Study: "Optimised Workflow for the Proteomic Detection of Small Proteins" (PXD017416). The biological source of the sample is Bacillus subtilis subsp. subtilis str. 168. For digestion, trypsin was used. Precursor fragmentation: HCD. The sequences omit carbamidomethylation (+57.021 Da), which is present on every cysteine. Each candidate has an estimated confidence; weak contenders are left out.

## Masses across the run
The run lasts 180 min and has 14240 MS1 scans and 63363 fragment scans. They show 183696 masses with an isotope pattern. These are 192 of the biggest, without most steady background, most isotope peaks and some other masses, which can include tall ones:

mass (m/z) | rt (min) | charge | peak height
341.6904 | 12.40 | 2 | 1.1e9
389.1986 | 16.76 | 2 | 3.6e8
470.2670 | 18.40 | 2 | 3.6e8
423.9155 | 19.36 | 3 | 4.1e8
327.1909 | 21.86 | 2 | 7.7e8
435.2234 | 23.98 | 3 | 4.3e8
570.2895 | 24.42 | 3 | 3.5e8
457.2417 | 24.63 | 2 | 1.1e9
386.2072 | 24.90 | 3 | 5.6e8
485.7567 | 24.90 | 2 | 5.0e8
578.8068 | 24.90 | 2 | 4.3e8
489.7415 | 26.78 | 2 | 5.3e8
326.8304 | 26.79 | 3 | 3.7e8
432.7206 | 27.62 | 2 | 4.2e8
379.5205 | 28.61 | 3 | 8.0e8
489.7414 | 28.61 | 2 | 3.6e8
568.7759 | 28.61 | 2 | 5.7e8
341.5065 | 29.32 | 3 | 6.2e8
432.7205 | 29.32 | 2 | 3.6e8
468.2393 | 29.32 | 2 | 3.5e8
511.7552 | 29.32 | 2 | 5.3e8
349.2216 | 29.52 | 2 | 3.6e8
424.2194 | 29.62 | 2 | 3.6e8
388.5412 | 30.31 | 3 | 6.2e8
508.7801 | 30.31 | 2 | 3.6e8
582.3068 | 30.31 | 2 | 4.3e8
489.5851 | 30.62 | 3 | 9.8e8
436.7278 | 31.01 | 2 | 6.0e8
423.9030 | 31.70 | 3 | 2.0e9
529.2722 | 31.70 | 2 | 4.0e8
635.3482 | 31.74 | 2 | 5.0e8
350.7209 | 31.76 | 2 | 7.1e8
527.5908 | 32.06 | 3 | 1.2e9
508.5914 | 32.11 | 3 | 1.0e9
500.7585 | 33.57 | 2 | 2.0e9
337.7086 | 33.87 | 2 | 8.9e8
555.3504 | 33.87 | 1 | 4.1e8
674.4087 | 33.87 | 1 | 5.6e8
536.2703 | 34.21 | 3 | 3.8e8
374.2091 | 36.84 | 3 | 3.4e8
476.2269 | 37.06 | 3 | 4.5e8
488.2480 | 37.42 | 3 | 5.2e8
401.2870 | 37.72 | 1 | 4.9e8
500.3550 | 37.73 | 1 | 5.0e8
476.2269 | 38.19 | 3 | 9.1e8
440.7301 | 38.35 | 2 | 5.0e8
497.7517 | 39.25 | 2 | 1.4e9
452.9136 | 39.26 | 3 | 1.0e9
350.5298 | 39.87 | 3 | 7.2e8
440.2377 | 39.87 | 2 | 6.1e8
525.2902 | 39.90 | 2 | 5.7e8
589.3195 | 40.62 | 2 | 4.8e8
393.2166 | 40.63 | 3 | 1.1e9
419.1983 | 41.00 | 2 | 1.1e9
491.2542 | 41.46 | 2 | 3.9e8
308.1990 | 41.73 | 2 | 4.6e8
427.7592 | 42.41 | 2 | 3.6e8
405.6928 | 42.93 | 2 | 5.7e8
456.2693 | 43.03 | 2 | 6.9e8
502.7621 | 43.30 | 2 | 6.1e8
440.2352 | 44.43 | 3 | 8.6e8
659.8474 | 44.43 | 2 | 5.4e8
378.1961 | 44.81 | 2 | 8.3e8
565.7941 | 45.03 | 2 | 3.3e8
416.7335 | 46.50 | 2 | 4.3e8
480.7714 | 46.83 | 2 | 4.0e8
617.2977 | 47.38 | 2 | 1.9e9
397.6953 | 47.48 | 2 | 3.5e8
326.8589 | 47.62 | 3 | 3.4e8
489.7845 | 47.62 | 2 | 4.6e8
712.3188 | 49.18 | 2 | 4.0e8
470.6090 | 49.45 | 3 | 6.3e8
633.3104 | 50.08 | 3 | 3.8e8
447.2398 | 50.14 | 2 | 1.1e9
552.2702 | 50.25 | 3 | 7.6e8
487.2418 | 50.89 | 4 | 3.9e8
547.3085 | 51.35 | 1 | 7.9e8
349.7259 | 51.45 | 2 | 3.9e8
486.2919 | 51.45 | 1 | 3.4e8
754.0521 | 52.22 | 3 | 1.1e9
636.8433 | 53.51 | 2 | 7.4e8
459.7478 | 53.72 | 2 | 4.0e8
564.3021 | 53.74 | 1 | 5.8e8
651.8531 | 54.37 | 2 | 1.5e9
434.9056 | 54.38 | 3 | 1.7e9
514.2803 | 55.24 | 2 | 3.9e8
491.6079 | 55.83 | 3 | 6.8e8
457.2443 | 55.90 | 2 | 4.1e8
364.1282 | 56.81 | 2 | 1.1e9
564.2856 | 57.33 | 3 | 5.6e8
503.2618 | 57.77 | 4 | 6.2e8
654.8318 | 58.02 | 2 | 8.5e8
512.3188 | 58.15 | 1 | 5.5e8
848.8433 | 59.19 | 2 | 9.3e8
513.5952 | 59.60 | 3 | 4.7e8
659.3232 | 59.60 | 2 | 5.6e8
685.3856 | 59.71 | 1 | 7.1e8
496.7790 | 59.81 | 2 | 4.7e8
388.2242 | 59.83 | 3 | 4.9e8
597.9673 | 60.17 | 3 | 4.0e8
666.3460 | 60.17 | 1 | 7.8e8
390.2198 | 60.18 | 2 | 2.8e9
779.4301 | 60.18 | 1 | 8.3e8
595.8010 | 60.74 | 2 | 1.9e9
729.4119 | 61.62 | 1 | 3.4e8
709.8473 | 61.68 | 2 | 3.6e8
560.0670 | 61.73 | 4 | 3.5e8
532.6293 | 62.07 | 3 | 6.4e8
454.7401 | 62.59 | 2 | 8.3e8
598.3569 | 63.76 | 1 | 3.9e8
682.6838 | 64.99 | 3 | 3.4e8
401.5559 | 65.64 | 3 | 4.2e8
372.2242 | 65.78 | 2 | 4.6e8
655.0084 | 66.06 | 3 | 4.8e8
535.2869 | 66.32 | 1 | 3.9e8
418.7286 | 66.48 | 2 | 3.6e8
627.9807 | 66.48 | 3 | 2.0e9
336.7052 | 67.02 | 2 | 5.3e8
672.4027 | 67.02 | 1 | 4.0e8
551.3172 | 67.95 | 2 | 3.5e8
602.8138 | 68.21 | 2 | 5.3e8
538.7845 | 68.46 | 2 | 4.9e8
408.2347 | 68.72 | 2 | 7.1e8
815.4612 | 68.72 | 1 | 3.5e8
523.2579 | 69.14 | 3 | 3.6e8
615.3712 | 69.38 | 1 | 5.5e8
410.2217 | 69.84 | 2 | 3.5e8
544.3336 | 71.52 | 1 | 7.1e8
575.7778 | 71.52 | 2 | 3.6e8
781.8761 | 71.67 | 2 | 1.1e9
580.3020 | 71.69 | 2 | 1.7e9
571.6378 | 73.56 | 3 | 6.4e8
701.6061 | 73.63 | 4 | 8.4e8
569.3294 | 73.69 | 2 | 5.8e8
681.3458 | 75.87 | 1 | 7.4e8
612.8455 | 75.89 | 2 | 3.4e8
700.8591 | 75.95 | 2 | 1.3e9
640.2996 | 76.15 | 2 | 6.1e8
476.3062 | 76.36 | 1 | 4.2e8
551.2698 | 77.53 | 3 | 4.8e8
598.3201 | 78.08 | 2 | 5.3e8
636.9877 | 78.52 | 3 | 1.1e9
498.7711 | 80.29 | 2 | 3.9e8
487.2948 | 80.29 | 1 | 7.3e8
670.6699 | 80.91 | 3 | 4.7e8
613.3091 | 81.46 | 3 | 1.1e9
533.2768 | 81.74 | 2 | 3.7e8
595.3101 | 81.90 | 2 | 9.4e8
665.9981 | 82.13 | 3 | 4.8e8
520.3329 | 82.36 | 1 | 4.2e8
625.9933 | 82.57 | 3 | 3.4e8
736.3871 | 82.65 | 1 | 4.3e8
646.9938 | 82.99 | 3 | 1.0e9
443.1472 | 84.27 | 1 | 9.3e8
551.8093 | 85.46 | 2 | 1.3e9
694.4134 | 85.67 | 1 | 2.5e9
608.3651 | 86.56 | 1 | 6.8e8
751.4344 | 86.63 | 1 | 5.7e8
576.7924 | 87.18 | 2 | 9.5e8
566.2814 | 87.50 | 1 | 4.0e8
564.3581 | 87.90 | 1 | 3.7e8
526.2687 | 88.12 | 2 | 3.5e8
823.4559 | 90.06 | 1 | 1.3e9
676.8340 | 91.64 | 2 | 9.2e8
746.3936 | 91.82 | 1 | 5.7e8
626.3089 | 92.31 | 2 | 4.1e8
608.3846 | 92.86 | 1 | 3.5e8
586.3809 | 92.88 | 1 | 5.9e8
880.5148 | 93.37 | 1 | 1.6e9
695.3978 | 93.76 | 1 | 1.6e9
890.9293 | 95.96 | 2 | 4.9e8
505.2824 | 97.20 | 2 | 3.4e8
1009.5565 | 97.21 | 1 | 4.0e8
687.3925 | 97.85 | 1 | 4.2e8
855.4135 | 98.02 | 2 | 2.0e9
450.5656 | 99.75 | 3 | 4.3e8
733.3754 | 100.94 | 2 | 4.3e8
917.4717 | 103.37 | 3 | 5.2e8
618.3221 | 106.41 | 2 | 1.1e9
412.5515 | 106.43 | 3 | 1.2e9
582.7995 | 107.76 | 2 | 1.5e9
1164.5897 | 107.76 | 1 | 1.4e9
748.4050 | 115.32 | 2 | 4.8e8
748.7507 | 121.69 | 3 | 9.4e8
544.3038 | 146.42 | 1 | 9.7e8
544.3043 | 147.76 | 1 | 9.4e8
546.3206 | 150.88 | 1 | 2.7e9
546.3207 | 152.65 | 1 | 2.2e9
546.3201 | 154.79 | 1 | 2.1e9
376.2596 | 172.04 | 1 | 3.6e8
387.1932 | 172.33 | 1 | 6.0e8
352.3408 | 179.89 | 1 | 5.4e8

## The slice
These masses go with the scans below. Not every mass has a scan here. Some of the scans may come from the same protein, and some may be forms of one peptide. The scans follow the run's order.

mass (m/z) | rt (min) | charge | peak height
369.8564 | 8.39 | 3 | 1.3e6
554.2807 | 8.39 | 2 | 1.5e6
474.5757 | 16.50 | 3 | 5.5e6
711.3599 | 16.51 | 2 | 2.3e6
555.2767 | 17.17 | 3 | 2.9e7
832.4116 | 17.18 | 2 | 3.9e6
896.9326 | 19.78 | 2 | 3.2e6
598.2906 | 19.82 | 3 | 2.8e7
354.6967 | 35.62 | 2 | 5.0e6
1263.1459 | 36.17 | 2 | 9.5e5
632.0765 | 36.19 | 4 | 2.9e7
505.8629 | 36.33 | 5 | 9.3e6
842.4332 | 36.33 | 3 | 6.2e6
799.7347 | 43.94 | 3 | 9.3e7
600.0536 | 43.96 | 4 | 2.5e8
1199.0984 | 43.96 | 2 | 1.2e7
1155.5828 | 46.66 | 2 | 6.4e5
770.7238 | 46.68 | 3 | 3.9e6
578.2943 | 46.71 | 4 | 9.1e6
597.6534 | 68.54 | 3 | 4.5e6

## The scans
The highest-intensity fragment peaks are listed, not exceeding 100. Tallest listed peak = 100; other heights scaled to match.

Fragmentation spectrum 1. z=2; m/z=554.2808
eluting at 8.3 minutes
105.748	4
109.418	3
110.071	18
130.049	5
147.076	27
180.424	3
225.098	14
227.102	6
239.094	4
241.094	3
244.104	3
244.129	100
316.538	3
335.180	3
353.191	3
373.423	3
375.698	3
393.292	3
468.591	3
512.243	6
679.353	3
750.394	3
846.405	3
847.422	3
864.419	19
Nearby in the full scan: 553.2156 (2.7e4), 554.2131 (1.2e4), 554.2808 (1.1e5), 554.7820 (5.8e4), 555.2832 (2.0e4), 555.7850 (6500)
Ranked matches:
1. HSKPTQANPQ (confidence 99%)
Source protein: Large ribosomal subunit protein uL24 (rplX, P0CI78)
Fragment matches: 110.071 is imm(H), 130.049 is y1-NH3, 147.076 is y1, 225.098 is b2, 227.102 is y2-NH3, 244.129 is y2, 335.180 is b3-H2O, 353.191 is b3, 375.698 is b7^2+, 512.243 is int. PTQAN, 679.353 is b6, 750.394 is b7, 864.419 is b8

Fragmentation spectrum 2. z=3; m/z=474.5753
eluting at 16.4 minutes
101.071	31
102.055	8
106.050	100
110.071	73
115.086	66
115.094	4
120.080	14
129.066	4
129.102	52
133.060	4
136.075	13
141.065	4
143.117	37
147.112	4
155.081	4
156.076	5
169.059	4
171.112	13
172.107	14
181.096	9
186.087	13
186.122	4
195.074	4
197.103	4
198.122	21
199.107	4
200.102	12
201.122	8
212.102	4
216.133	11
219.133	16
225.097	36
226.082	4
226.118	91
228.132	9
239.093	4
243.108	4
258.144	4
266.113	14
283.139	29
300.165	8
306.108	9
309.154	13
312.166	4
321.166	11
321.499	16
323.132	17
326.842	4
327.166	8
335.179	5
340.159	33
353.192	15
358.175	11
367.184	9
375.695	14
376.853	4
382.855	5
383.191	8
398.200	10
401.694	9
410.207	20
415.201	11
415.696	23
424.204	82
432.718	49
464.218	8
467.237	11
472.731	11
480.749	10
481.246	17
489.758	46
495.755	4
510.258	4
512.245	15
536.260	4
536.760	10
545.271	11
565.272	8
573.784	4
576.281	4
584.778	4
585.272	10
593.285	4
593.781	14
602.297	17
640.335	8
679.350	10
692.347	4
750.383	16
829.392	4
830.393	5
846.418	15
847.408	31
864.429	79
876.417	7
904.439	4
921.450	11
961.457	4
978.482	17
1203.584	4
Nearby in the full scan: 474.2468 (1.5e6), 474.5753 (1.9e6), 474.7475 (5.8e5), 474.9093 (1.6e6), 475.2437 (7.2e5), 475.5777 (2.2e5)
Relative to scan 1, the neutral mass is about 314.16 Da heavier. Shared peaks include scan 1's b2, b3, b6, b7, b7^2+ and b8.
Ranked matches:
1. HSKPTQANPQGGIS (confidence 99%)
Source protein: Large ribosomal subunit protein uL24 (rplX, P0CI78)
Fragment matches: 101.071 is imm(Q), 106.050 is y1, 110.071 is imm(H), 143.117 is int. GI-CO, 171.112 is int. GI, 172.107 is int. QA-CO, 181.096 is int. PT-H2O, 186.087 is int. AN, 197.103 is a2, 198.122 is int. PQ-CO, 199.107 is int. PT, 200.102 is int. QA, 201.122 is y2-H2O, 212.102 is int. NP, 216.133 is int. SK, 219.133 is y2, 225.097 is b2, 226.118 is int. PQ, 228.132 is int. GGI, 243.108 is int. QGG, 258.144 is y3-H2O, 283.139 is int. ANP, 309.154 is int. PTQ-H2O, 327.166 is int. PTQ, 335.179 is b3-H2O, 340.159 is int. NPQ, 353.192 is b3, 367.184 is b7-NH3^2+, 375.695 is b7^2+, 398.200 is int. PTQA, 424.204 is b8-NH3^2+, 432.718 is b8^2+, 472.731 is b9-NH3^2+, 481.246 is b9^2+, 512.245 is int. PTQAN, 536.760 is b10-NH3^2+, 545.271 is b10^2+, 565.272 is b11-NH3^2+, 573.784 is b11^2+, 593.285 is b12-H2O^2+, 593.781 is b12-NH3^2+, 602.297 is b12^2+, 679.350 is b6, 750.383 is b7, 846.418 is b8-H2O, 847.408 is b8-NH3, 864.429 is b8, 1203.584 is b12

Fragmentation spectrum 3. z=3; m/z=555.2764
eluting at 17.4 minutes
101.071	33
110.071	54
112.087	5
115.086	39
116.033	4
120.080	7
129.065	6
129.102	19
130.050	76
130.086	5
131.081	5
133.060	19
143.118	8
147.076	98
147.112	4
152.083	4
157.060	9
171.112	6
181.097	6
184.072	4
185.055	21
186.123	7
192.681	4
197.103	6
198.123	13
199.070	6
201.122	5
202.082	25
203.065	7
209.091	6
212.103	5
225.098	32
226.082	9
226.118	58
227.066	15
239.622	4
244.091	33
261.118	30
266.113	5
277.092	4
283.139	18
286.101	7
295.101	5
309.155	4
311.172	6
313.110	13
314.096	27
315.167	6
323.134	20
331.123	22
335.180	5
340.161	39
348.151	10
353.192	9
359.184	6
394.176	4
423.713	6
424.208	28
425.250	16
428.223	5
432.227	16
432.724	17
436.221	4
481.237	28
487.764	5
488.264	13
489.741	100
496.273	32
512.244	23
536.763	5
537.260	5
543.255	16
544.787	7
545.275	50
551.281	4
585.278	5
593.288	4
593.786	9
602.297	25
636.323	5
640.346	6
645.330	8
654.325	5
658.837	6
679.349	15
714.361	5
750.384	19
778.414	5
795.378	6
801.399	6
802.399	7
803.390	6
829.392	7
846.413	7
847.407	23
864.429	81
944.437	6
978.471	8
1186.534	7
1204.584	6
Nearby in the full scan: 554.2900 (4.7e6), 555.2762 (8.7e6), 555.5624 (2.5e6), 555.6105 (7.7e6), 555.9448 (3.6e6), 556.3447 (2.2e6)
Relative to scan 2, this peptide measures about 242.10 Da heavier. Shared peaks include that scan's b3, b6, b7, b8, b8^2+, b9^2+, b10^2+ and b12^2+. Moved by the same mass: that scan's y1 to 348.151 (y3 here).
Ranked matches:
1. HSKPTQANPQGGISNQ (confidence 99%)
Source protein: Large ribosomal subunit protein uL24 (rplX, P0CI78)
Fragment matches: 101.071 is imm(Q), 110.071 is imm(H), 129.065 is y1-H2O, 130.050 is y1-NH3, 143.118 is int. GI-CO, 147.076 is y1, 171.112 is int. GI, 184.072 is int. SN-H2O, 197.103 is a2, 198.123 is int. PQ-CO, 201.122 is int. IS, 202.082 is int. SN, 212.103 is int. NP, 225.098 is b2, 226.118 is int. PQ, 244.091 is y2-NH3, 261.118 is y2, 283.139 is int. ANP, 315.167 is int. ISN, 331.123 is y3-NH3, 335.180 is b3-H2O, 340.161 is int. NPQ, 348.151 is y3, 353.192 is b3, 423.713 is b8-H2O^2+, 424.208 is b8-NH3^2+, 432.227 is b4-H2O, 432.724 is b8^2+, 481.237 is b9^2+, 512.244 is int. PTQAN, 536.763 is b10-NH3^2+, 537.260 is b10-NH3^2+ isotope, 545.275 is b10^2+, 593.288 is b12-H2O^2+, 593.786 is b12-NH3^2+, 602.297 is b12^2+, 658.837 is b13^2+, 679.349 is b6, 750.384 is b7, 846.413 is b8-H2O, 847.407 is b8-NH3, 864.429 is b8

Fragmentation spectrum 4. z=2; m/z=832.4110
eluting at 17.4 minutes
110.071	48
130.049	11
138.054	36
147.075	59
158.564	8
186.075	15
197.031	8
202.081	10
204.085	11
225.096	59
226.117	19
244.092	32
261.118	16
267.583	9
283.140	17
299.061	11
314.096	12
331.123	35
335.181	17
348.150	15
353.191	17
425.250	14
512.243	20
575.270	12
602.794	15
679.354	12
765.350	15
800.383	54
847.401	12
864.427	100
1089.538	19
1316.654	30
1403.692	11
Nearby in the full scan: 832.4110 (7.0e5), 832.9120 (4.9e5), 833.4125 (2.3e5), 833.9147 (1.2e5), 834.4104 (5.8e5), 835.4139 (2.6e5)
The same neutral mass as scan 3, at another charge and at about the same time. The peaks in common include that scan's b2, b3, b6, b8, y1, y2 and y3.
Ranked matches:
1. HSKPTQANPQGGISNQ (confidence 99%)
Source protein: Large ribosomal subunit protein uL24 (rplX, P0CI78)
Fragment matches: 110.071 is imm(H), 130.049 is y1-NH3, 147.075 is y1, 202.081 is int. SN, 225.096 is b2, 226.117 is int. PQ, 244.092 is y2-NH3, 261.118 is y2, 283.140 is int. ANP, 331.123 is y3-NH3, 335.181 is b3-H2O, 348.150 is y3, 353.191 is b3, 512.243 is int. PTQAN, 575.270 is y6, 679.354 is b6, 800.383 is y8, 847.401 is b8-NH3, 864.427 is b8, 1089.538 is b10, 1316.654 is b13, 1403.692 is b14

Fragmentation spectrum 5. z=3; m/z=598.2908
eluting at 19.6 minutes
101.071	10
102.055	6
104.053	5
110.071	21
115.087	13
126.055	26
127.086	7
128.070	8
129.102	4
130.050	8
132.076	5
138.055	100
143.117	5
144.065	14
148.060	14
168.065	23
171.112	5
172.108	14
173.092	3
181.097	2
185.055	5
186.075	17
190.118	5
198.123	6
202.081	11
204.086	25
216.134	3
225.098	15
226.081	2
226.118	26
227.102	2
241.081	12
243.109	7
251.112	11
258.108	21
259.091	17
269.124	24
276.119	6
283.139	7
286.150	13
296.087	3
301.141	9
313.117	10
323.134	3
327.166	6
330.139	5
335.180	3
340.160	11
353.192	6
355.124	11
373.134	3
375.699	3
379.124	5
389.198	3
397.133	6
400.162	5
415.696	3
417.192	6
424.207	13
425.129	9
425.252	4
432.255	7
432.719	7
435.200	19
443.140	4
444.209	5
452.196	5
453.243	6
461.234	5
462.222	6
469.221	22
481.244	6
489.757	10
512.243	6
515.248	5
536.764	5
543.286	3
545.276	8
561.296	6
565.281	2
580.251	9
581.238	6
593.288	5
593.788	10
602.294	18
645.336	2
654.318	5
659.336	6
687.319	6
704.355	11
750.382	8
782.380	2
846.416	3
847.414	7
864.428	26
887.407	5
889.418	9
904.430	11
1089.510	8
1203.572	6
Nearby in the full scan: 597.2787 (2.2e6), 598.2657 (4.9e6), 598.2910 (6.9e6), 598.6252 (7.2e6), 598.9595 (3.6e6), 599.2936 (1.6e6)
Relative to scan 4, the neutral mass is about 129.04 Da heavier. Recurring here: scan 4's b2, b3 and b8. Shifted by that mass: that scan's y1 to 276.119 (y2 here).
Ranked matches:
1. HSKPTQANPQGGISNQE (confidence 99%)
Source protein: Large ribosomal subunit protein uL24 (rplX, P0CI78)
Fragment matches: 101.071 is imm(Q), 102.055 is imm(E), 110.071 is imm(H), 130.050 is y1-H2O, 148.060 is y1, 225.098 is b2, 243.109 is int. QGG, 258.108 is y2-H2O, 259.091 is y2-NH3, 276.119 is y2, 283.139 is int. ANP, 327.166 is int. PTQ, 330.139 is int. SNQ, 335.180 is b3-H2O, 340.160 is int. NPQ, 353.192 is b3, 373.134 is y3-NH3, 375.699 is b7^2+, 424.207 is b8-NH3^2+, 432.719 is b8^2+, 453.243 is int. PQGGI, 481.244 is b9^2+, 512.243 is int. PTQAN, 536.764 is b10-NH3^2+, 545.276 is b10^2+, 593.288 is b12-H2O^2+, 593.788 is b12-NH3^2+, 602.294 is b12^2+, 750.382 is b7, 846.416 is b8-H2O, 847.414 is b8-NH3, 864.428 is b8, 1203.572 is b12

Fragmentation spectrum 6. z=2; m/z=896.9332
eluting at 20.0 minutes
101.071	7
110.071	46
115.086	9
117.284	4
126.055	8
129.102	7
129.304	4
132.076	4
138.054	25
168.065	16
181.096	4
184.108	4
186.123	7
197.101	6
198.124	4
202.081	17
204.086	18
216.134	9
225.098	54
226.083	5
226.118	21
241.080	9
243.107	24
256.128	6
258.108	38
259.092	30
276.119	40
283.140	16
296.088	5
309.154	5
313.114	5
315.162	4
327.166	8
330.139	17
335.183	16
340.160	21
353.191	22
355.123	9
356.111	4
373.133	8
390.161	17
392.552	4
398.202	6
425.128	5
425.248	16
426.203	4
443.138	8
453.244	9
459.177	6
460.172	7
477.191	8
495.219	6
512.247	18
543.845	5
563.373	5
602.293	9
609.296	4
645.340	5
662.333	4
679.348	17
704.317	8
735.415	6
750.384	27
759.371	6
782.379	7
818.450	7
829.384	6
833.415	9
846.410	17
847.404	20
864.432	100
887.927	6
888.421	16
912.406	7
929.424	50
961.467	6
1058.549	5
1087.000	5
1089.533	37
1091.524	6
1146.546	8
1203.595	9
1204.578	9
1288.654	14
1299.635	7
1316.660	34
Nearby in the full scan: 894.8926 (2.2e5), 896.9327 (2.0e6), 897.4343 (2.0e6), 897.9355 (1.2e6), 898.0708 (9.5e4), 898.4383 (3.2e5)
Same neutral mass as scan 5, in a different charge state and at about the same time. The peaks in common include that scan's b2, b3, b7, b8, b12, b12^2+ and y2.
Ranked matches:
1. HSKPTQANPQGGISNQE (confidence 99%)
Source protein: Large ribosomal subunit protein uL24 (rplX, P0CI78)
Fragment matches: 101.071 is imm(Q), 110.071 is imm(H), 197.101 is a2, 198.124 is int. PQ-CO, 202.081 is int. SN, 216.134 is int. SK, 225.098 is b2, 226.118 is int. PQ, 243.107 is int. NQ, 258.108 is y2-H2O, 259.092 is y2-NH3, 276.119 is y2, 283.140 is int. ANP, 309.154 is int. PTQ-H2O, 315.162 is int. ISN, 327.166 is int. PTQ, 330.139 is int. SNQ, 335.183 is b3-H2O, 340.160 is int. NPQ, 353.191 is b3, 373.133 is y3-NH3, 390.161 is y3, 398.202 is int. PTQA, 453.244 is int. PQGGI, 459.177 is y4-H2O, 460.172 is y4-NH3, 477.191 is y4, 602.293 is b12^2+, 609.296 is int. PTQANP, 679.348 is b6, 704.317 is y7, 750.384 is b7, 759.371 is b15^2+, 846.410 is b8-H2O, 847.404 is b8-NH3, 864.432 is b8, 887.927 is precursor-H2O^2+, 888.421 is precursor-NH3^2+, 912.406 is y9-NH3, 929.424 is y9, 961.467 is b9, 1089.533 is b10, 1146.546 is b11, 1203.595 is b12, 1299.635 is b13-NH3, 1316.660 is b13

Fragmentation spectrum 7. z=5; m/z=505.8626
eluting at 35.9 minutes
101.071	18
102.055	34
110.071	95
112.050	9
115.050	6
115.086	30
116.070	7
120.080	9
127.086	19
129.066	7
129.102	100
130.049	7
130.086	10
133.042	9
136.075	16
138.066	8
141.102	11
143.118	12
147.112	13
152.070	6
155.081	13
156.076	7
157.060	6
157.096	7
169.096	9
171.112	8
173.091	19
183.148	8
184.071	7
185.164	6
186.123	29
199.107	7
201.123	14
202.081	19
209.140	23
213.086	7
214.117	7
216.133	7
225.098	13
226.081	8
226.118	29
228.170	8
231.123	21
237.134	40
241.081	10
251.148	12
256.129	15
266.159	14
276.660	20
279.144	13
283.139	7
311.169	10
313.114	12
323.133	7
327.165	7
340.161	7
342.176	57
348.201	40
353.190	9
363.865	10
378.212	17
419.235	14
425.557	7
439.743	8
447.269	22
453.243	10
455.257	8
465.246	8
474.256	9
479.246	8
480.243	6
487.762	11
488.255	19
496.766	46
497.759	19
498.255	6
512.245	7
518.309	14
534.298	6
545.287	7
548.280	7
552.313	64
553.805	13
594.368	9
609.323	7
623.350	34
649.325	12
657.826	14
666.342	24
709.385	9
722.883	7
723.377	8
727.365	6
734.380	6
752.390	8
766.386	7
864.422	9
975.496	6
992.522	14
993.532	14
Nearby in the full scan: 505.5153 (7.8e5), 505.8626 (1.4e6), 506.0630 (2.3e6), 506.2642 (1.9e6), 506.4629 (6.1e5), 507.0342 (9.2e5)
Ranked matches:
1. KHSKPTQANPQGGISNQEAPIHVS (confidence 99%)
Source protein: Large ribosomal subunit protein uL24 (rplX, P0CI78)
Fragment matches: 101.071 is imm(Q), 102.055 is imm(E), 110.071 is imm(H), 266.159 is b2, 276.660 is y5^2+, 283.139 is int. ANP, 327.165 is int. PTQ, 340.161 is int. NPQ, 342.176 is y3, 348.201 is int. PIH, 353.190 is b3, 363.865 is b10^3+, 419.235 is int. APIH, 425.557 is b12^3+, 439.743 is b8^2+, 447.269 is int. PIHV, 453.243 is int. PQGGI, 455.257 is y4, 480.243 is y23^5+, 487.762 is b9-H2O^2+, 488.255 is b9-NH3^2+, 496.766 is b9^2+, 512.245 is int. PTQAN, 534.298 is y5-H2O, 545.287 is b10^2+, 552.313 is y5, 609.323 is b11^2+, 623.350 is y6, 657.826 is b13-NH3^2+, 666.342 is b13^2+, 722.883 is b14^2+, 734.380 is y7-H2O, 752.390 is y7, 975.496 is b9-NH3, 992.522 is b9, 993.532 is b9 isotope

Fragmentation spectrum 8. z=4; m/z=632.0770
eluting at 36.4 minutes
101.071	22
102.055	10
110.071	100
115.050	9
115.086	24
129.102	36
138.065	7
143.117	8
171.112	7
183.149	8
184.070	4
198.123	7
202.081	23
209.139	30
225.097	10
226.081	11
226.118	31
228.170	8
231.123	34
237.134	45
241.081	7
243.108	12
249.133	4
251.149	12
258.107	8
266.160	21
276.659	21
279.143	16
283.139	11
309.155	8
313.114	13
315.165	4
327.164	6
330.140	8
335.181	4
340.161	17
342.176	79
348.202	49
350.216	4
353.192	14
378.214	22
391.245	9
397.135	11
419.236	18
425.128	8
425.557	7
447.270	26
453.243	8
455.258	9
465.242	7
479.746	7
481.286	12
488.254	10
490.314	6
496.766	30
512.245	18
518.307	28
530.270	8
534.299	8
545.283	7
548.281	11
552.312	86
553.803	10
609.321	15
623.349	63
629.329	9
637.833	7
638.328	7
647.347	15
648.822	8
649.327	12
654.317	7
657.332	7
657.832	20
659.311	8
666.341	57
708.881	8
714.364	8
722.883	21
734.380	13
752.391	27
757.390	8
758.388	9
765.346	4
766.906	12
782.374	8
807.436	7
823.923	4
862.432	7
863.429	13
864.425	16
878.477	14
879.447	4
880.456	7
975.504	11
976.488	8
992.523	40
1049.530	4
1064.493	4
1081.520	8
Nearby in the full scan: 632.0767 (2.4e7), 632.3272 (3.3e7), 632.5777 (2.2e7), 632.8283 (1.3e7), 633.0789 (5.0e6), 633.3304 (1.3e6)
The same neutral mass as scan 7, at another charge and at about the same time. Shared peaks include scan 7's b13^2+, b14^2+, y3, y4, y5, y5^2+, y6 and y7.
Ranked matches:
1. KHSKPTQANPQGGISNQEAPIHVS (confidence 98%)
Source protein: Large ribosomal subunit protein uL24 (rplX, P0CI78)
Fragment matches: 101.071 is imm(Q), 102.055 is imm(E), 110.071 is imm(H), 115.050 is int. GG, 143.117 is int. GI-CO, 171.112 is int. GI, 184.070 is int. SN-H2O, 198.123 is int. PQ-CO, 202.081 is int. SN, 209.139 is int. HV-CO, 225.097 is int. HS, 226.118 is int. PQ, 237.134 is int. HV, 243.108 is int. NQ, 249.133 is b2-NH3, 251.149 is int. IH, 258.107 is int. QE, 266.160 is b2, 276.659 is y5^2+, 283.139 is int. ANP, 309.155 is int. PTQ-H2O, 315.165 is int. ISN, 327.164 is int. PTQ, 330.140 is int. SNQ, 335.181 is b3-H2O, 340.161 is int. NPQ, 342.176 is y3, 348.202 is int. PIH, 350.216 is int. IHV, 353.192 is b3, 419.236 is int. APIH, 425.557 is b12^3+, 447.270 is int. PIHV, 453.243 is int. PQGGI, 455.258 is y4, 481.286 is b4, 488.254 is b9-NH3^2+, 496.766 is b9^2+, 512.245 is int. PTQAN, 534.299 is y5-H2O, 552.312 is y5, 609.321 is b11^2+, 623.349 is y6, 637.833 is b12^2+, 657.332 is b13-H2O^2+, 657.832 is b13-NH3^2+, 666.341 is b13^2+, 714.364 is b14-NH3^2+, 722.883 is b14^2+, 734.380 is y7-H2O, 752.391 is y7, 757.390 is b15-H2O^2+, 807.436 is b7, 862.432 is y8-H2O, 863.429 is y8-NH3, 878.477 is b8, 880.456 is y8, 975.504 is b9-NH3, 976.488 is y9-H2O, 992.523 is b9, 1064.493 is y10-NH3, 1081.520 is y10

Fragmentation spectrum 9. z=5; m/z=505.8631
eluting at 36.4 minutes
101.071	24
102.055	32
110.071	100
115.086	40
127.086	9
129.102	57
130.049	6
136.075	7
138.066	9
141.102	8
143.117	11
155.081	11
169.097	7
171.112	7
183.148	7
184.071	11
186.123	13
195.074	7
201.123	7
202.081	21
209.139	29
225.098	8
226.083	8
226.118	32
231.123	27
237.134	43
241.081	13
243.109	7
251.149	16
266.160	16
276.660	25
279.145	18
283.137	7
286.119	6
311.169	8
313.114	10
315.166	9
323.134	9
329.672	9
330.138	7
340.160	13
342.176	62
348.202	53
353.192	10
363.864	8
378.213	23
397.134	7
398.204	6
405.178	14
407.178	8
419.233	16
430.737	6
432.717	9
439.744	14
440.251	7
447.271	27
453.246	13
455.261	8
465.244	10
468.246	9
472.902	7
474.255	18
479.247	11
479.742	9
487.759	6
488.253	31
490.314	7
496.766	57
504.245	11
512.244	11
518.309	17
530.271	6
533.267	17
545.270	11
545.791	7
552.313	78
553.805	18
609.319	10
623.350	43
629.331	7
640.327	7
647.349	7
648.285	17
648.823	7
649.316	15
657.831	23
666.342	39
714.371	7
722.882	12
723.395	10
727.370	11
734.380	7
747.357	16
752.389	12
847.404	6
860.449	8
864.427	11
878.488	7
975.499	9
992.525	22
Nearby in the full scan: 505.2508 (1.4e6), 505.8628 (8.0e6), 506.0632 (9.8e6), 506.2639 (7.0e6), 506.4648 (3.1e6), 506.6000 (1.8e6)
The same neutral mass as scan 8, at another charge and at about the same time. The peaks in common include scan 8's b13^2+, b14^2+, y3, y4, y5, y5^2+, y6 and y7.
Ranked matches:
1. KHSKPTQANPQGGISNQEAPIHVS (confidence 99%)
Source protein: Large ribosomal subunit protein uL24 (rplX, P0CI78)
Fragment matches: 101.071 is imm(Q), 102.055 is imm(E), 110.071 is imm(H), 243.109 is int. QGG, 266.160 is b2, 276.660 is y5^2+, 283.137 is int. ANP, 315.166 is int. ISN, 330.138 is int. SNQ, 340.160 is int. NPQ, 342.176 is y3, 348.202 is int. PIH, 353.192 is b3, 363.864 is b10^3+, 398.204 is int. PTQA, 430.737 is b8-H2O^2+, 439.744 is b8^2+, 447.271 is int. PIHV, 453.246 is int. PQGGI, 455.261 is y4, 487.759 is b9-H2O^2+, 488.253 is b9-NH3^2+, 496.766 is b9^2+, 512.244 is int. PTQAN, 552.313 is y5, 609.319 is b11^2+, 623.350 is y6, 657.831 is b13-NH3^2+, 666.342 is b13^2+, 714.371 is b14-NH3^2+, 722.882 is b14^2+, 734.380 is y7-H2O, 752.389 is y7, 878.488 is b8, 975.499 is b9-NH3, 992.525 is b9

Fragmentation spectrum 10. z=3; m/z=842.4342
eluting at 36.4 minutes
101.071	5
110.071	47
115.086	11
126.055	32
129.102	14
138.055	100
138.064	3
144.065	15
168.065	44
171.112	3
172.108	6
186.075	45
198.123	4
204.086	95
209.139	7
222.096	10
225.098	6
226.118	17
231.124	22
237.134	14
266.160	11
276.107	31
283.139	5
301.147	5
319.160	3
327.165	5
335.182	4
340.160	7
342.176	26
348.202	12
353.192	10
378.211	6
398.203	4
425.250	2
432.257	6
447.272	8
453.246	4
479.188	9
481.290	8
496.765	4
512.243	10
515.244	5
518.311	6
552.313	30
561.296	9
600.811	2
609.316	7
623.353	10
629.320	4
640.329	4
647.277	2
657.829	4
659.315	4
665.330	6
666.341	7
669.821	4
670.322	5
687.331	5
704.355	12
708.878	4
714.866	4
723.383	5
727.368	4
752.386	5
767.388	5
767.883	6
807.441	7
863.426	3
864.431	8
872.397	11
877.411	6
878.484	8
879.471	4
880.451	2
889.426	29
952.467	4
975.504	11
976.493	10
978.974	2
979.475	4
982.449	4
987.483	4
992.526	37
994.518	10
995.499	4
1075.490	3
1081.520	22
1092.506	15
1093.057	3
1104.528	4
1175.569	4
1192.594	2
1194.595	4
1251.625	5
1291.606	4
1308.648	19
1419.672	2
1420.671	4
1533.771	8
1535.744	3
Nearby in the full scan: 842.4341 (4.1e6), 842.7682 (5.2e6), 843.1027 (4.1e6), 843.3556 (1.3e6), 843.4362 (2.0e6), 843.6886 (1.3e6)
Same neutral mass as scan 9, at another charge and at about the same time. The peaks in common include that scan's b9, b9^2+, b11^2+, b13^2+, y3, y5, y6 and y7.
Ranked matches:
1. KHSKPTQANPQGGISNQEAPIHVS (confidence 99%)
Source protein: Large ribosomal subunit protein uL24 (rplX, P0CI78)
Fragment matches: 101.071 is imm(Q), 110.071 is imm(H), 266.160 is b2, 283.139 is int. ANP, 327.165 is int. PTQ, 335.182 is b3-H2O, 340.160 is int. NPQ, 342.176 is y3, 348.202 is int. PIH, 353.192 is b3, 398.203 is int. PTQA, 447.272 is int. PIHV, 453.246 is int. PQGGI, 481.290 is b4, 496.765 is b9^2+, 512.243 is int. PTQAN, 552.313 is y5, 600.811 is b11-NH3^2+, 609.316 is b11^2+, 623.353 is y6, 629.320 is b12-NH3^2+, 657.829 is b13-NH3^2+, 666.341 is b13^2+, 752.386 is y7, 767.388 is y15^2+, 767.883 is y15^2+ isotope, 807.441 is b7, 863.426 is y8-NH3, 878.484 is b8, 880.451 is y8, 975.504 is b9-NH3, 976.493 is y9-H2O, 978.974 is b19-NH3^2+, 979.475 is b19-NH3^2+ isotope, 987.483 is b19^2+, 992.526 is b9, 1081.520 is y10, 1194.595 is y11, 1251.625 is y12, 1291.606 is y13-NH3, 1308.648 is y13, 1419.672 is y14-NH3, 1533.771 is y15

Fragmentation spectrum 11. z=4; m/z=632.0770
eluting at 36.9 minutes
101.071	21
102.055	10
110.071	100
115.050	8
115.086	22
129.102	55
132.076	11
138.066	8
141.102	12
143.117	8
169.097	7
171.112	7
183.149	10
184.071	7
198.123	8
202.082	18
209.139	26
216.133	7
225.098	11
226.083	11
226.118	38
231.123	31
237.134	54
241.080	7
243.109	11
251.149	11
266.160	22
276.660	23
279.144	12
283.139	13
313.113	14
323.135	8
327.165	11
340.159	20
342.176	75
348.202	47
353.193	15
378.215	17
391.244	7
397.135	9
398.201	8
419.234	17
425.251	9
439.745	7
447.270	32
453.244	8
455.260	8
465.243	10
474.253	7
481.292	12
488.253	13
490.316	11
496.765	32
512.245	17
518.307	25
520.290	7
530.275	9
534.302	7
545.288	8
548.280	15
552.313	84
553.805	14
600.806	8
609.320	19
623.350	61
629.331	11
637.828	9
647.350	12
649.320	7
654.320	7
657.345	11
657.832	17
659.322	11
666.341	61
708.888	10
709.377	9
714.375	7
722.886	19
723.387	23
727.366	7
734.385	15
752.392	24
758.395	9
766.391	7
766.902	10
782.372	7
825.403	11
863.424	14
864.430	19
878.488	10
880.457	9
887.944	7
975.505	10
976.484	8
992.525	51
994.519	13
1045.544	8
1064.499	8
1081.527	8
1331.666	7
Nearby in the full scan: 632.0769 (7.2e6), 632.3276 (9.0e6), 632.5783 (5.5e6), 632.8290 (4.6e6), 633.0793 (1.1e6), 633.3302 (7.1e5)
Same precursor as scan 8. The peaks in common include that scan's y3, y4, y5, y5^2+, y6, y7, y8 and y10.
Ranked matches:
1. KHSKPTQANPQGGISNQEAPIHVS (confidence 99%)
Source protein: Large ribosomal subunit protein uL24 (rplX, P0CI78)
Fragment matches: 101.071 is imm(Q), 102.055 is imm(E), 110.071 is imm(H), 115.050 is int. GG, 141.102 is int. AP-CO, 143.117 is int. GI-CO, 169.097 is int. AP, 171.112 is int. GI, 184.071 is int. SN-H2O, 198.123 is int. PQ-CO, 202.082 is int. SN, 209.139 is int. HV-CO, 216.133 is int. SK, 225.098 is int. HS, 226.118 is int. PQ, 237.134 is int. HV, 243.109 is int. NQ, 251.149 is int. IH, 266.160 is b2, 276.660 is y5^2+, 283.139 is int. ANP, 327.165 is int. PTQ, 340.159 is int. NPQ, 342.176 is y3, 348.202 is int. PIH, 353.193 is b3, 398.201 is int. PTQA, 439.745 is b8^2+, 447.270 is int. PIHV, 453.244 is int. PQGGI, 455.260 is y4, 481.292 is b4, 488.253 is b9-NH3^2+, 496.765 is b9^2+, 512.245 is int. PTQAN, 534.302 is y5-H2O, 545.288 is b10^2+, 552.313 is y5, 600.806 is b11-NH3^2+, 609.320 is b11^2+, 623.350 is y6, 637.828 is b12^2+, 657.345 is b13-H2O^2+, 657.832 is b13-NH3^2+, 666.341 is b13^2+, 714.375 is b14-NH3^2+, 722.886 is b14^2+, 723.387 is b14^2+ isotope, 734.385 is y7-H2O, 752.392 is y7, 766.391 is b15^2+, 863.424 is y8-NH3, 878.488 is b8, 880.457 is y8, 975.505 is b9-NH3, 976.484 is y9-H2O, 992.525 is b9, 1064.499 is y10-NH3, 1081.527 is y10, 1331.666 is b13

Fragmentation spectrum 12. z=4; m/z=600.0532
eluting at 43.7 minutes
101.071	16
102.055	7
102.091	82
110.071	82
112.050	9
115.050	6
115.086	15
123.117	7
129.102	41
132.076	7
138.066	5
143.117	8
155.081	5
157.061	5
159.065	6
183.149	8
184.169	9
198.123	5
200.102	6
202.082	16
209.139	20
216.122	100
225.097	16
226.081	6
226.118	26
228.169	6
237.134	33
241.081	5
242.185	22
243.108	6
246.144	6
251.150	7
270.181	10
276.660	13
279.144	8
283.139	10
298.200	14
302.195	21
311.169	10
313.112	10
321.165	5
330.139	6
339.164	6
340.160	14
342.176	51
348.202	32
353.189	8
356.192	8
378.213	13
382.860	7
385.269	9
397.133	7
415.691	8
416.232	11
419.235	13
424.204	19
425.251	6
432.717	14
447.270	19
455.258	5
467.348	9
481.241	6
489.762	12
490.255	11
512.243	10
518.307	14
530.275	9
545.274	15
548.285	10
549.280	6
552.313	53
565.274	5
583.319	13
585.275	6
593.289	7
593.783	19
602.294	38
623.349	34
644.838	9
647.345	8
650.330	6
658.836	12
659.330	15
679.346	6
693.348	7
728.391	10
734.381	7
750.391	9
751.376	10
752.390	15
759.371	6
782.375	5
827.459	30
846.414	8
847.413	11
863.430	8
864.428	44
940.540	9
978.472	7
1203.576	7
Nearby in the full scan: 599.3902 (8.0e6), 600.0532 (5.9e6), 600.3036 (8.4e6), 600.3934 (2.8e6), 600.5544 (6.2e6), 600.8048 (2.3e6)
Compared with scan 7, the neutral mass is about 128.09 Da lighter. Recurring here: scan 7's y3, y4, y5, y5^2+, y6 and y7. Moved by the same mass, divided by the ion's charge: that scan's b3 to 225.097 (b2 here), b9 to 864.428 (b8 here), b9^2+ to 432.717 (b8^2+ here), b10^2+ to 481.241 (b9^2+ here), b10^3+ to 321.165 (b9^3+ here).
Ranked matches:
1. HSKPTQANPQGGISNQEAPIHVS (confidence 99%)
Source protein: Large ribosomal subunit protein uL24 (rplX, P0CI78)
Fragment matches: 101.071 is imm(Q), 102.055 is imm(E), 110.071 is imm(H), 225.097 is b2, 243.108 is int. QGG, 276.660 is y5^2+, 283.139 is int. ANP, 321.165 is b9^3+, 330.139 is int. SNQ, 340.160 is int. NPQ, 342.176 is y3, 348.202 is int. PIH, 353.189 is b3, 356.192 is int. QGGI, 382.860 is b11^3+, 424.204 is b8-NH3^2+, 432.717 is b8^2+, 447.270 is int. PIHV, 455.258 is y4, 481.241 is b9^2+, 512.243 is int. PTQAN, 545.274 is b10^2+, 552.313 is y5, 565.274 is b11-NH3^2+, 593.289 is b12-H2O^2+, 593.783 is b12-NH3^2+, 602.294 is b12^2+, 623.349 is y6, 650.330 is b13-NH3^2+, 658.836 is b13^2+, 679.346 is b6, 693.348 is b14-H2O^2+, 734.381 is y7-H2O, 750.391 is b7, 752.390 is y7, 759.371 is b15^2+, 846.414 is b8-H2O, 847.413 is b8-NH3, 863.430 is y8-NH3, 864.428 is b8, 1203.576 is b12

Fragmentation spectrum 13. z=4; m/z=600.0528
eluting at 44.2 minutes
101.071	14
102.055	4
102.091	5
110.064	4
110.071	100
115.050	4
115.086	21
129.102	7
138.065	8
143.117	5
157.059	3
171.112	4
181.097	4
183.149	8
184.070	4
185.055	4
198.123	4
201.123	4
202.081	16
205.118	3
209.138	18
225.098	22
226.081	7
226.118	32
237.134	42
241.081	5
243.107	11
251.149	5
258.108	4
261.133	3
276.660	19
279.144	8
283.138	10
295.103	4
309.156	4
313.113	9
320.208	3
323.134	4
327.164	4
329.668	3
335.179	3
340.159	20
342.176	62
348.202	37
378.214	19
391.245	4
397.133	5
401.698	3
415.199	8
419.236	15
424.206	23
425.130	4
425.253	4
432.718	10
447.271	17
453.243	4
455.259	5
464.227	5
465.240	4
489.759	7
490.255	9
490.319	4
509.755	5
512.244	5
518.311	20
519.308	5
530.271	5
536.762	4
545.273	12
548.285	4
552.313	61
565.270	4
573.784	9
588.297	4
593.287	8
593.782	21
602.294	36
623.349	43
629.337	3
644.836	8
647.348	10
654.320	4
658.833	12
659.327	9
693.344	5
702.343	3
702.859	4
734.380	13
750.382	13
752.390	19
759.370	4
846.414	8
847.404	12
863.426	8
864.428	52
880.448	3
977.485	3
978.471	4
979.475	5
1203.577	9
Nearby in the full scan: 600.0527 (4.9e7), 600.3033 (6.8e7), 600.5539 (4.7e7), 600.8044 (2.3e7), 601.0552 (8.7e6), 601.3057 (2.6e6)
Same precursor as scan 12. Shared peaks include that scan's b13^2+, b15^2+, y3, y4, y5, y5^2+, y6 and y7.
Ranked matches:
1. HSKPTQANPQGGISNQEAPIHVS (confidence 99%)
Source protein: Large ribosomal subunit protein uL24 (rplX, P0CI78)
Fragment matches: 101.071 is imm(Q), 102.055 is imm(E), 110.071 is imm(H), 115.050 is int. GG, 143.117 is int. GI-CO, 171.112 is int. GI, 184.070 is int. SN-H2O, 198.123 is int. PQ-CO, 201.123 is int. IS, 202.081 is int. SN, 205.118 is y2, 209.138 is int. HV-CO, 225.098 is b2, 226.118 is int. PQ, 237.134 is int. HV, 243.107 is int. NQ, 251.149 is int. IH, 258.108 is int. QE, 276.660 is y5^2+, 283.138 is int. ANP, 309.156 is int. PTQ-H2O, 327.164 is int. PTQ, 335.179 is b3-H2O, 340.159 is int. NPQ, 342.176 is y3, 348.202 is int. PIH, 419.236 is int. APIH, 424.206 is b8-NH3^2+, 432.718 is b8^2+, 447.271 is int. PIHV, 453.243 is int. PQGGI, 455.259 is y4, 512.244 is int. PTQAN, 536.762 is b10-NH3^2+, 545.273 is b10^2+, 552.313 is y5, 565.270 is b11-NH3^2+, 573.784 is b11^2+, 593.287 is b12-H2O^2+, 593.782 is b12-NH3^2+, 602.294 is b12^2+, 623.349 is y6, 658.833 is b13^2+, 693.344 is b14-H2O^2+, 734.380 is y7-H2O, 750.382 is b7, 752.390 is y7, 759.370 is b15^2+, 846.414 is b8-H2O, 847.404 is b8-NH3, 863.426 is y8-NH3, 864.428 is b8, 880.448 is y8, 1203.577 is b12

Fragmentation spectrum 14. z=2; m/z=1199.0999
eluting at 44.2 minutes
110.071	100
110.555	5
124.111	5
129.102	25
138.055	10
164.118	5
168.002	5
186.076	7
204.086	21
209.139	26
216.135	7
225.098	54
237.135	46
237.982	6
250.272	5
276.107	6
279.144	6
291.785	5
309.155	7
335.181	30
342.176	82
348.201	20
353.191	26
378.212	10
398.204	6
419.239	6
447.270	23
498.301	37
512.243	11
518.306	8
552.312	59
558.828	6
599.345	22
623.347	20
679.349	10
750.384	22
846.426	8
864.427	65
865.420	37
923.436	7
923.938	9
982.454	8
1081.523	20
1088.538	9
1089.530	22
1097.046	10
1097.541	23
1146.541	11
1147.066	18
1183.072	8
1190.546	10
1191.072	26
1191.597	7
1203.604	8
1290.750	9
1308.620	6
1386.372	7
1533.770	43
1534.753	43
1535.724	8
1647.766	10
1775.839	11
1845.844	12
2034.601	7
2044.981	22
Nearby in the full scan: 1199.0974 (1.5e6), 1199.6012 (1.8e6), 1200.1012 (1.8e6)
The same neutral mass as scan 12, at another charge. The peaks in common include that scan's b2, b3, b6, b7, b8, y3, y5 and y6.
Ranked matches:
1. HSKPTQANPQGGISNQEAPIHVS (confidence 99%)
Source protein: Large ribosomal subunit protein uL24 (rplX, P0CI78)
Fragment matches: 110.071 is imm(H), 209.139 is int. HV-CO, 216.135 is int. SK, 225.098 is b2, 237.135 is int. HV, 335.181 is b3-H2O, 342.176 is y3, 348.201 is int. PIH, 353.191 is b3, 398.204 is int. PTQA, 419.239 is int. APIH, 447.270 is int. PIHV, 512.243 is int. PTQAN, 552.312 is y5, 623.347 is y6, 679.349 is b6, 750.384 is b7, 846.426 is b8-H2O, 864.427 is b8, 923.436 is b18^2+, 923.938 is y18^2+, 1081.523 is y10, 1088.538 is b21-NH3^2+, 1089.530 is b10, 1097.046 is b21^2+, 1097.541 is b21^2+ isotope, 1533.770 is y15, 2044.981 is y20

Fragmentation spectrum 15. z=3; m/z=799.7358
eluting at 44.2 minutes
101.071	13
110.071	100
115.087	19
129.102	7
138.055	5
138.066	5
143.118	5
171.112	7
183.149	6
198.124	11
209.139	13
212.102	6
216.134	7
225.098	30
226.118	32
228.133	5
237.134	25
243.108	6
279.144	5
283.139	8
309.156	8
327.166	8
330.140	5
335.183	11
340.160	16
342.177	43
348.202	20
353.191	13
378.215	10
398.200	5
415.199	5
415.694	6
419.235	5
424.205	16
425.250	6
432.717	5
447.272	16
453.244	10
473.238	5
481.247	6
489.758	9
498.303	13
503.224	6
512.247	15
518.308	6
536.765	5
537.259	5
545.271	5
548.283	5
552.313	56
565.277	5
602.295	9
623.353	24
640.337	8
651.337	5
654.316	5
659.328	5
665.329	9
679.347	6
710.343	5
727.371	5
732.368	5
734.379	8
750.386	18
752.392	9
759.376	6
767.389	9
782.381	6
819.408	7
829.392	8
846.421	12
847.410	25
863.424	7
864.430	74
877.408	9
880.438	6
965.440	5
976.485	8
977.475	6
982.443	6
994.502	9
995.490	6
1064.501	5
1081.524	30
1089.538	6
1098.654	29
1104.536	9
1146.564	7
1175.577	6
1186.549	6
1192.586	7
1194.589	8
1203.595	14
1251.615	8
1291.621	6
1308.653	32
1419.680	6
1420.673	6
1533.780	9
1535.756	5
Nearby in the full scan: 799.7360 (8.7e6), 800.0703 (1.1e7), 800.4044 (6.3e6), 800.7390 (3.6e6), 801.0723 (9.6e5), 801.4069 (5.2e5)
The same neutral mass as scan 14, at another charge and at about the same time. Shared peaks include scan 14's b7, b8, b10, y3, y5, y6, y10 and y15.
Ranked matches:
1. HSKPTQANPQGGISNQEAPIHVS (confidence 99%)
Source protein: Large ribosomal subunit protein uL24 (rplX, P0CI78)
Fragment matches: 101.071 is imm(Q), 110.071 is imm(H), 143.118 is int. GI-CO, 171.112 is int. GI, 198.124 is int. PQ-CO, 209.139 is int. HV-CO, 212.102 is int. NP, 216.134 is int. SK, 225.098 is b2, 226.118 is int. PQ, 228.133 is y4^2+, 237.134 is int. HV, 243.108 is int. NQ, 283.139 is int. ANP, 309.156 is int. PTQ-H2O, 327.166 is int. PTQ, 330.140 is int. SNQ, 335.183 is b3-H2O, 340.160 is int. NPQ, 342.177 is y3, 348.202 is int. PIH, 353.191 is b3, 398.200 is int. PTQA, 424.205 is b8-NH3^2+, 432.717 is b8^2+, 447.272 is int. PIHV, 453.244 is int. PQGGI, 481.247 is b9^2+, 512.247 is int. PTQAN, 536.765 is b10-NH3^2+, 545.271 is b10^2+, 552.313 is y5, 565.277 is b11-NH3^2+, 602.295 is b12^2+, 623.353 is y6, 679.347 is b6, 710.343 is y14-NH3^2+, 732.368 is b7-H2O, 734.379 is y7-H2O, 750.386 is b7, 752.392 is y7, 759.376 is b15^2+, 767.389 is y15^2+, 846.421 is b8-H2O, 847.410 is b8-NH3, 863.424 is y8-NH3, 864.430 is b8, 880.438 is y8, 976.485 is y9-H2O, 977.475 is y9-NH3, 994.502 is y9, 1064.501 is y10-NH3, 1081.524 is y10, 1089.538 is b10, 1146.564 is b11, 1186.549 is b12-NH3, 1194.589 is y11, 1203.595 is b12, 1251.615 is y12, 1291.621 is y13-NH3, 1308.653 is y13, 1419.680 is y14-NH3, 1420.673 is y14-NH3 isotope, 1533.780 is y15

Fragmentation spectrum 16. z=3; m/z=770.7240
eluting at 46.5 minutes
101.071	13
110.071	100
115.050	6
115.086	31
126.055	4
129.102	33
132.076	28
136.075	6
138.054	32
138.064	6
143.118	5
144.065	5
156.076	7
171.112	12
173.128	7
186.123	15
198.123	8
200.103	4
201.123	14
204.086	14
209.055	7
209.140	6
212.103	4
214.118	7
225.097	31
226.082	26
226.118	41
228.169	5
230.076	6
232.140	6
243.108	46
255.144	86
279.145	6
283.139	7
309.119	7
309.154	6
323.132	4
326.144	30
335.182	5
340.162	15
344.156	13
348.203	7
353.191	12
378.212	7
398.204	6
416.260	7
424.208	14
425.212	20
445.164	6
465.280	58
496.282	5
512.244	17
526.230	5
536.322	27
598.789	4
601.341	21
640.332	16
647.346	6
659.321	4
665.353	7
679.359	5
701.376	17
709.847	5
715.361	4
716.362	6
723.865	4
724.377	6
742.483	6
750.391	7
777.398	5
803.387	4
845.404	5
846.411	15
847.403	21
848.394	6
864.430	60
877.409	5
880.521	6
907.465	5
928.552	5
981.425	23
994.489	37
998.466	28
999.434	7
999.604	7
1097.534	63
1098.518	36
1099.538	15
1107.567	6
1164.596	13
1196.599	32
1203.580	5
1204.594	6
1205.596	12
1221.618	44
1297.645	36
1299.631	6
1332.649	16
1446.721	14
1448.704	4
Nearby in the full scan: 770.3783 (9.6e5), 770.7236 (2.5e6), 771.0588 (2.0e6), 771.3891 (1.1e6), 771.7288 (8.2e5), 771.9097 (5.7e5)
Against scan 13, this peptide measures about 87.03 Da lighter. The peaks in common include that scan's b2, b7, b8 and b12. Shifted by that mass: scan 13's y3 to 255.144 (y2 here), y5 to 465.280 (y4 here), y6 to 536.322 (y5 here), y7 to 665.353 (y6 here).
Ranked matches:
1. HSKPTQANPQGGISNQEAPIHV (confidence 99%)
Source protein: Large ribosomal subunit protein uL24 (rplX, P0CI78)
Fragment matches: 101.071 is imm(Q), 110.071 is imm(H), 225.097 is b2, 243.108 is int. QGG, 255.144 is y2, 283.139 is int. ANP, 335.182 is b3-H2O, 340.162 is int. NPQ, 348.203 is int. PIH, 353.191 is b3, 398.204 is int. PTQA, 424.208 is b8-NH3^2+, 465.280 is y4, 512.244 is int. PTQAN, 536.322 is y5, 647.346 is y6-H2O, 665.353 is y6, 679.359 is b6, 715.361 is y14-NH3^2+, 723.865 is y14^2+, 750.391 is b7, 846.411 is b8-H2O, 847.403 is b8-NH3, 864.430 is b8, 907.465 is y8, 994.489 is y9, 1107.567 is y10, 1164.596 is y11, 1203.580 is b12, 1204.594 is y12-NH3, 1221.618 is y12, 1299.631 is b13-NH3, 1332.649 is y13-NH3, 1446.721 is y14

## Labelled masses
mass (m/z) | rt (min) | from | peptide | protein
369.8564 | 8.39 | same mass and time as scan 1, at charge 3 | HSKPTQANPQ | rplX
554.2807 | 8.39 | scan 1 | HSKPTQANPQ | rplX
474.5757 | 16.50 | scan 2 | HSKPTQANPQGGIS | rplX
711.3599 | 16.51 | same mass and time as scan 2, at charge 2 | HSKPTQANPQGGIS | rplX
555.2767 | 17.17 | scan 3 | HSKPTQANPQGGISNQ | rplX
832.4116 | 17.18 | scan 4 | HSKPTQANPQGGISNQ | rplX
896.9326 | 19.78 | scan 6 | HSKPTQANPQGGISNQE | rplX
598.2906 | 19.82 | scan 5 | HSKPTQANPQGGISNQE | rplX
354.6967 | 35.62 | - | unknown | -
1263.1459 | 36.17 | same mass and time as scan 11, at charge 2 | KHSKPTQANPQGGISNQEAPIHVS | rplX
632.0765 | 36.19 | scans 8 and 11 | KHSKPTQANPQGGISNQEAPIHVS | rplX
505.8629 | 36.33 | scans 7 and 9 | KHSKPTQANPQGGISNQEAPIHVS | rplX
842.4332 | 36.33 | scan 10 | KHSKPTQANPQGGISNQEAPIHVS | rplX
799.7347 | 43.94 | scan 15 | HSKPTQANPQGGISNQEAPIHVS | rplX
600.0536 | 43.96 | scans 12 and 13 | HSKPTQANPQGGISNQEAPIHVS | rplX
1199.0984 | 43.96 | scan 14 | HSKPTQANPQGGISNQEAPIHVS | rplX
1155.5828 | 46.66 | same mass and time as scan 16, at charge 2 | HSKPTQANPQGGISNQEAPIHV | rplX
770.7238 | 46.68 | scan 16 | HSKPTQANPQGGISNQEAPIHV | rplX
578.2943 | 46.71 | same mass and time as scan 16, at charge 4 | HSKPTQANPQGGISNQEAPIHV | rplX
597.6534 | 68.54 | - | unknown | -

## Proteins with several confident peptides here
- Scans 1, 2, 3, 4, 5, 6, 7, 8, 9, 10, 11, 12, 13, 14, 15 and 16: 7 peptides of Large ribosomal subunit protein uL24 (rplX, P0CI78). These scans cover residues 43-66 of its 103 residues.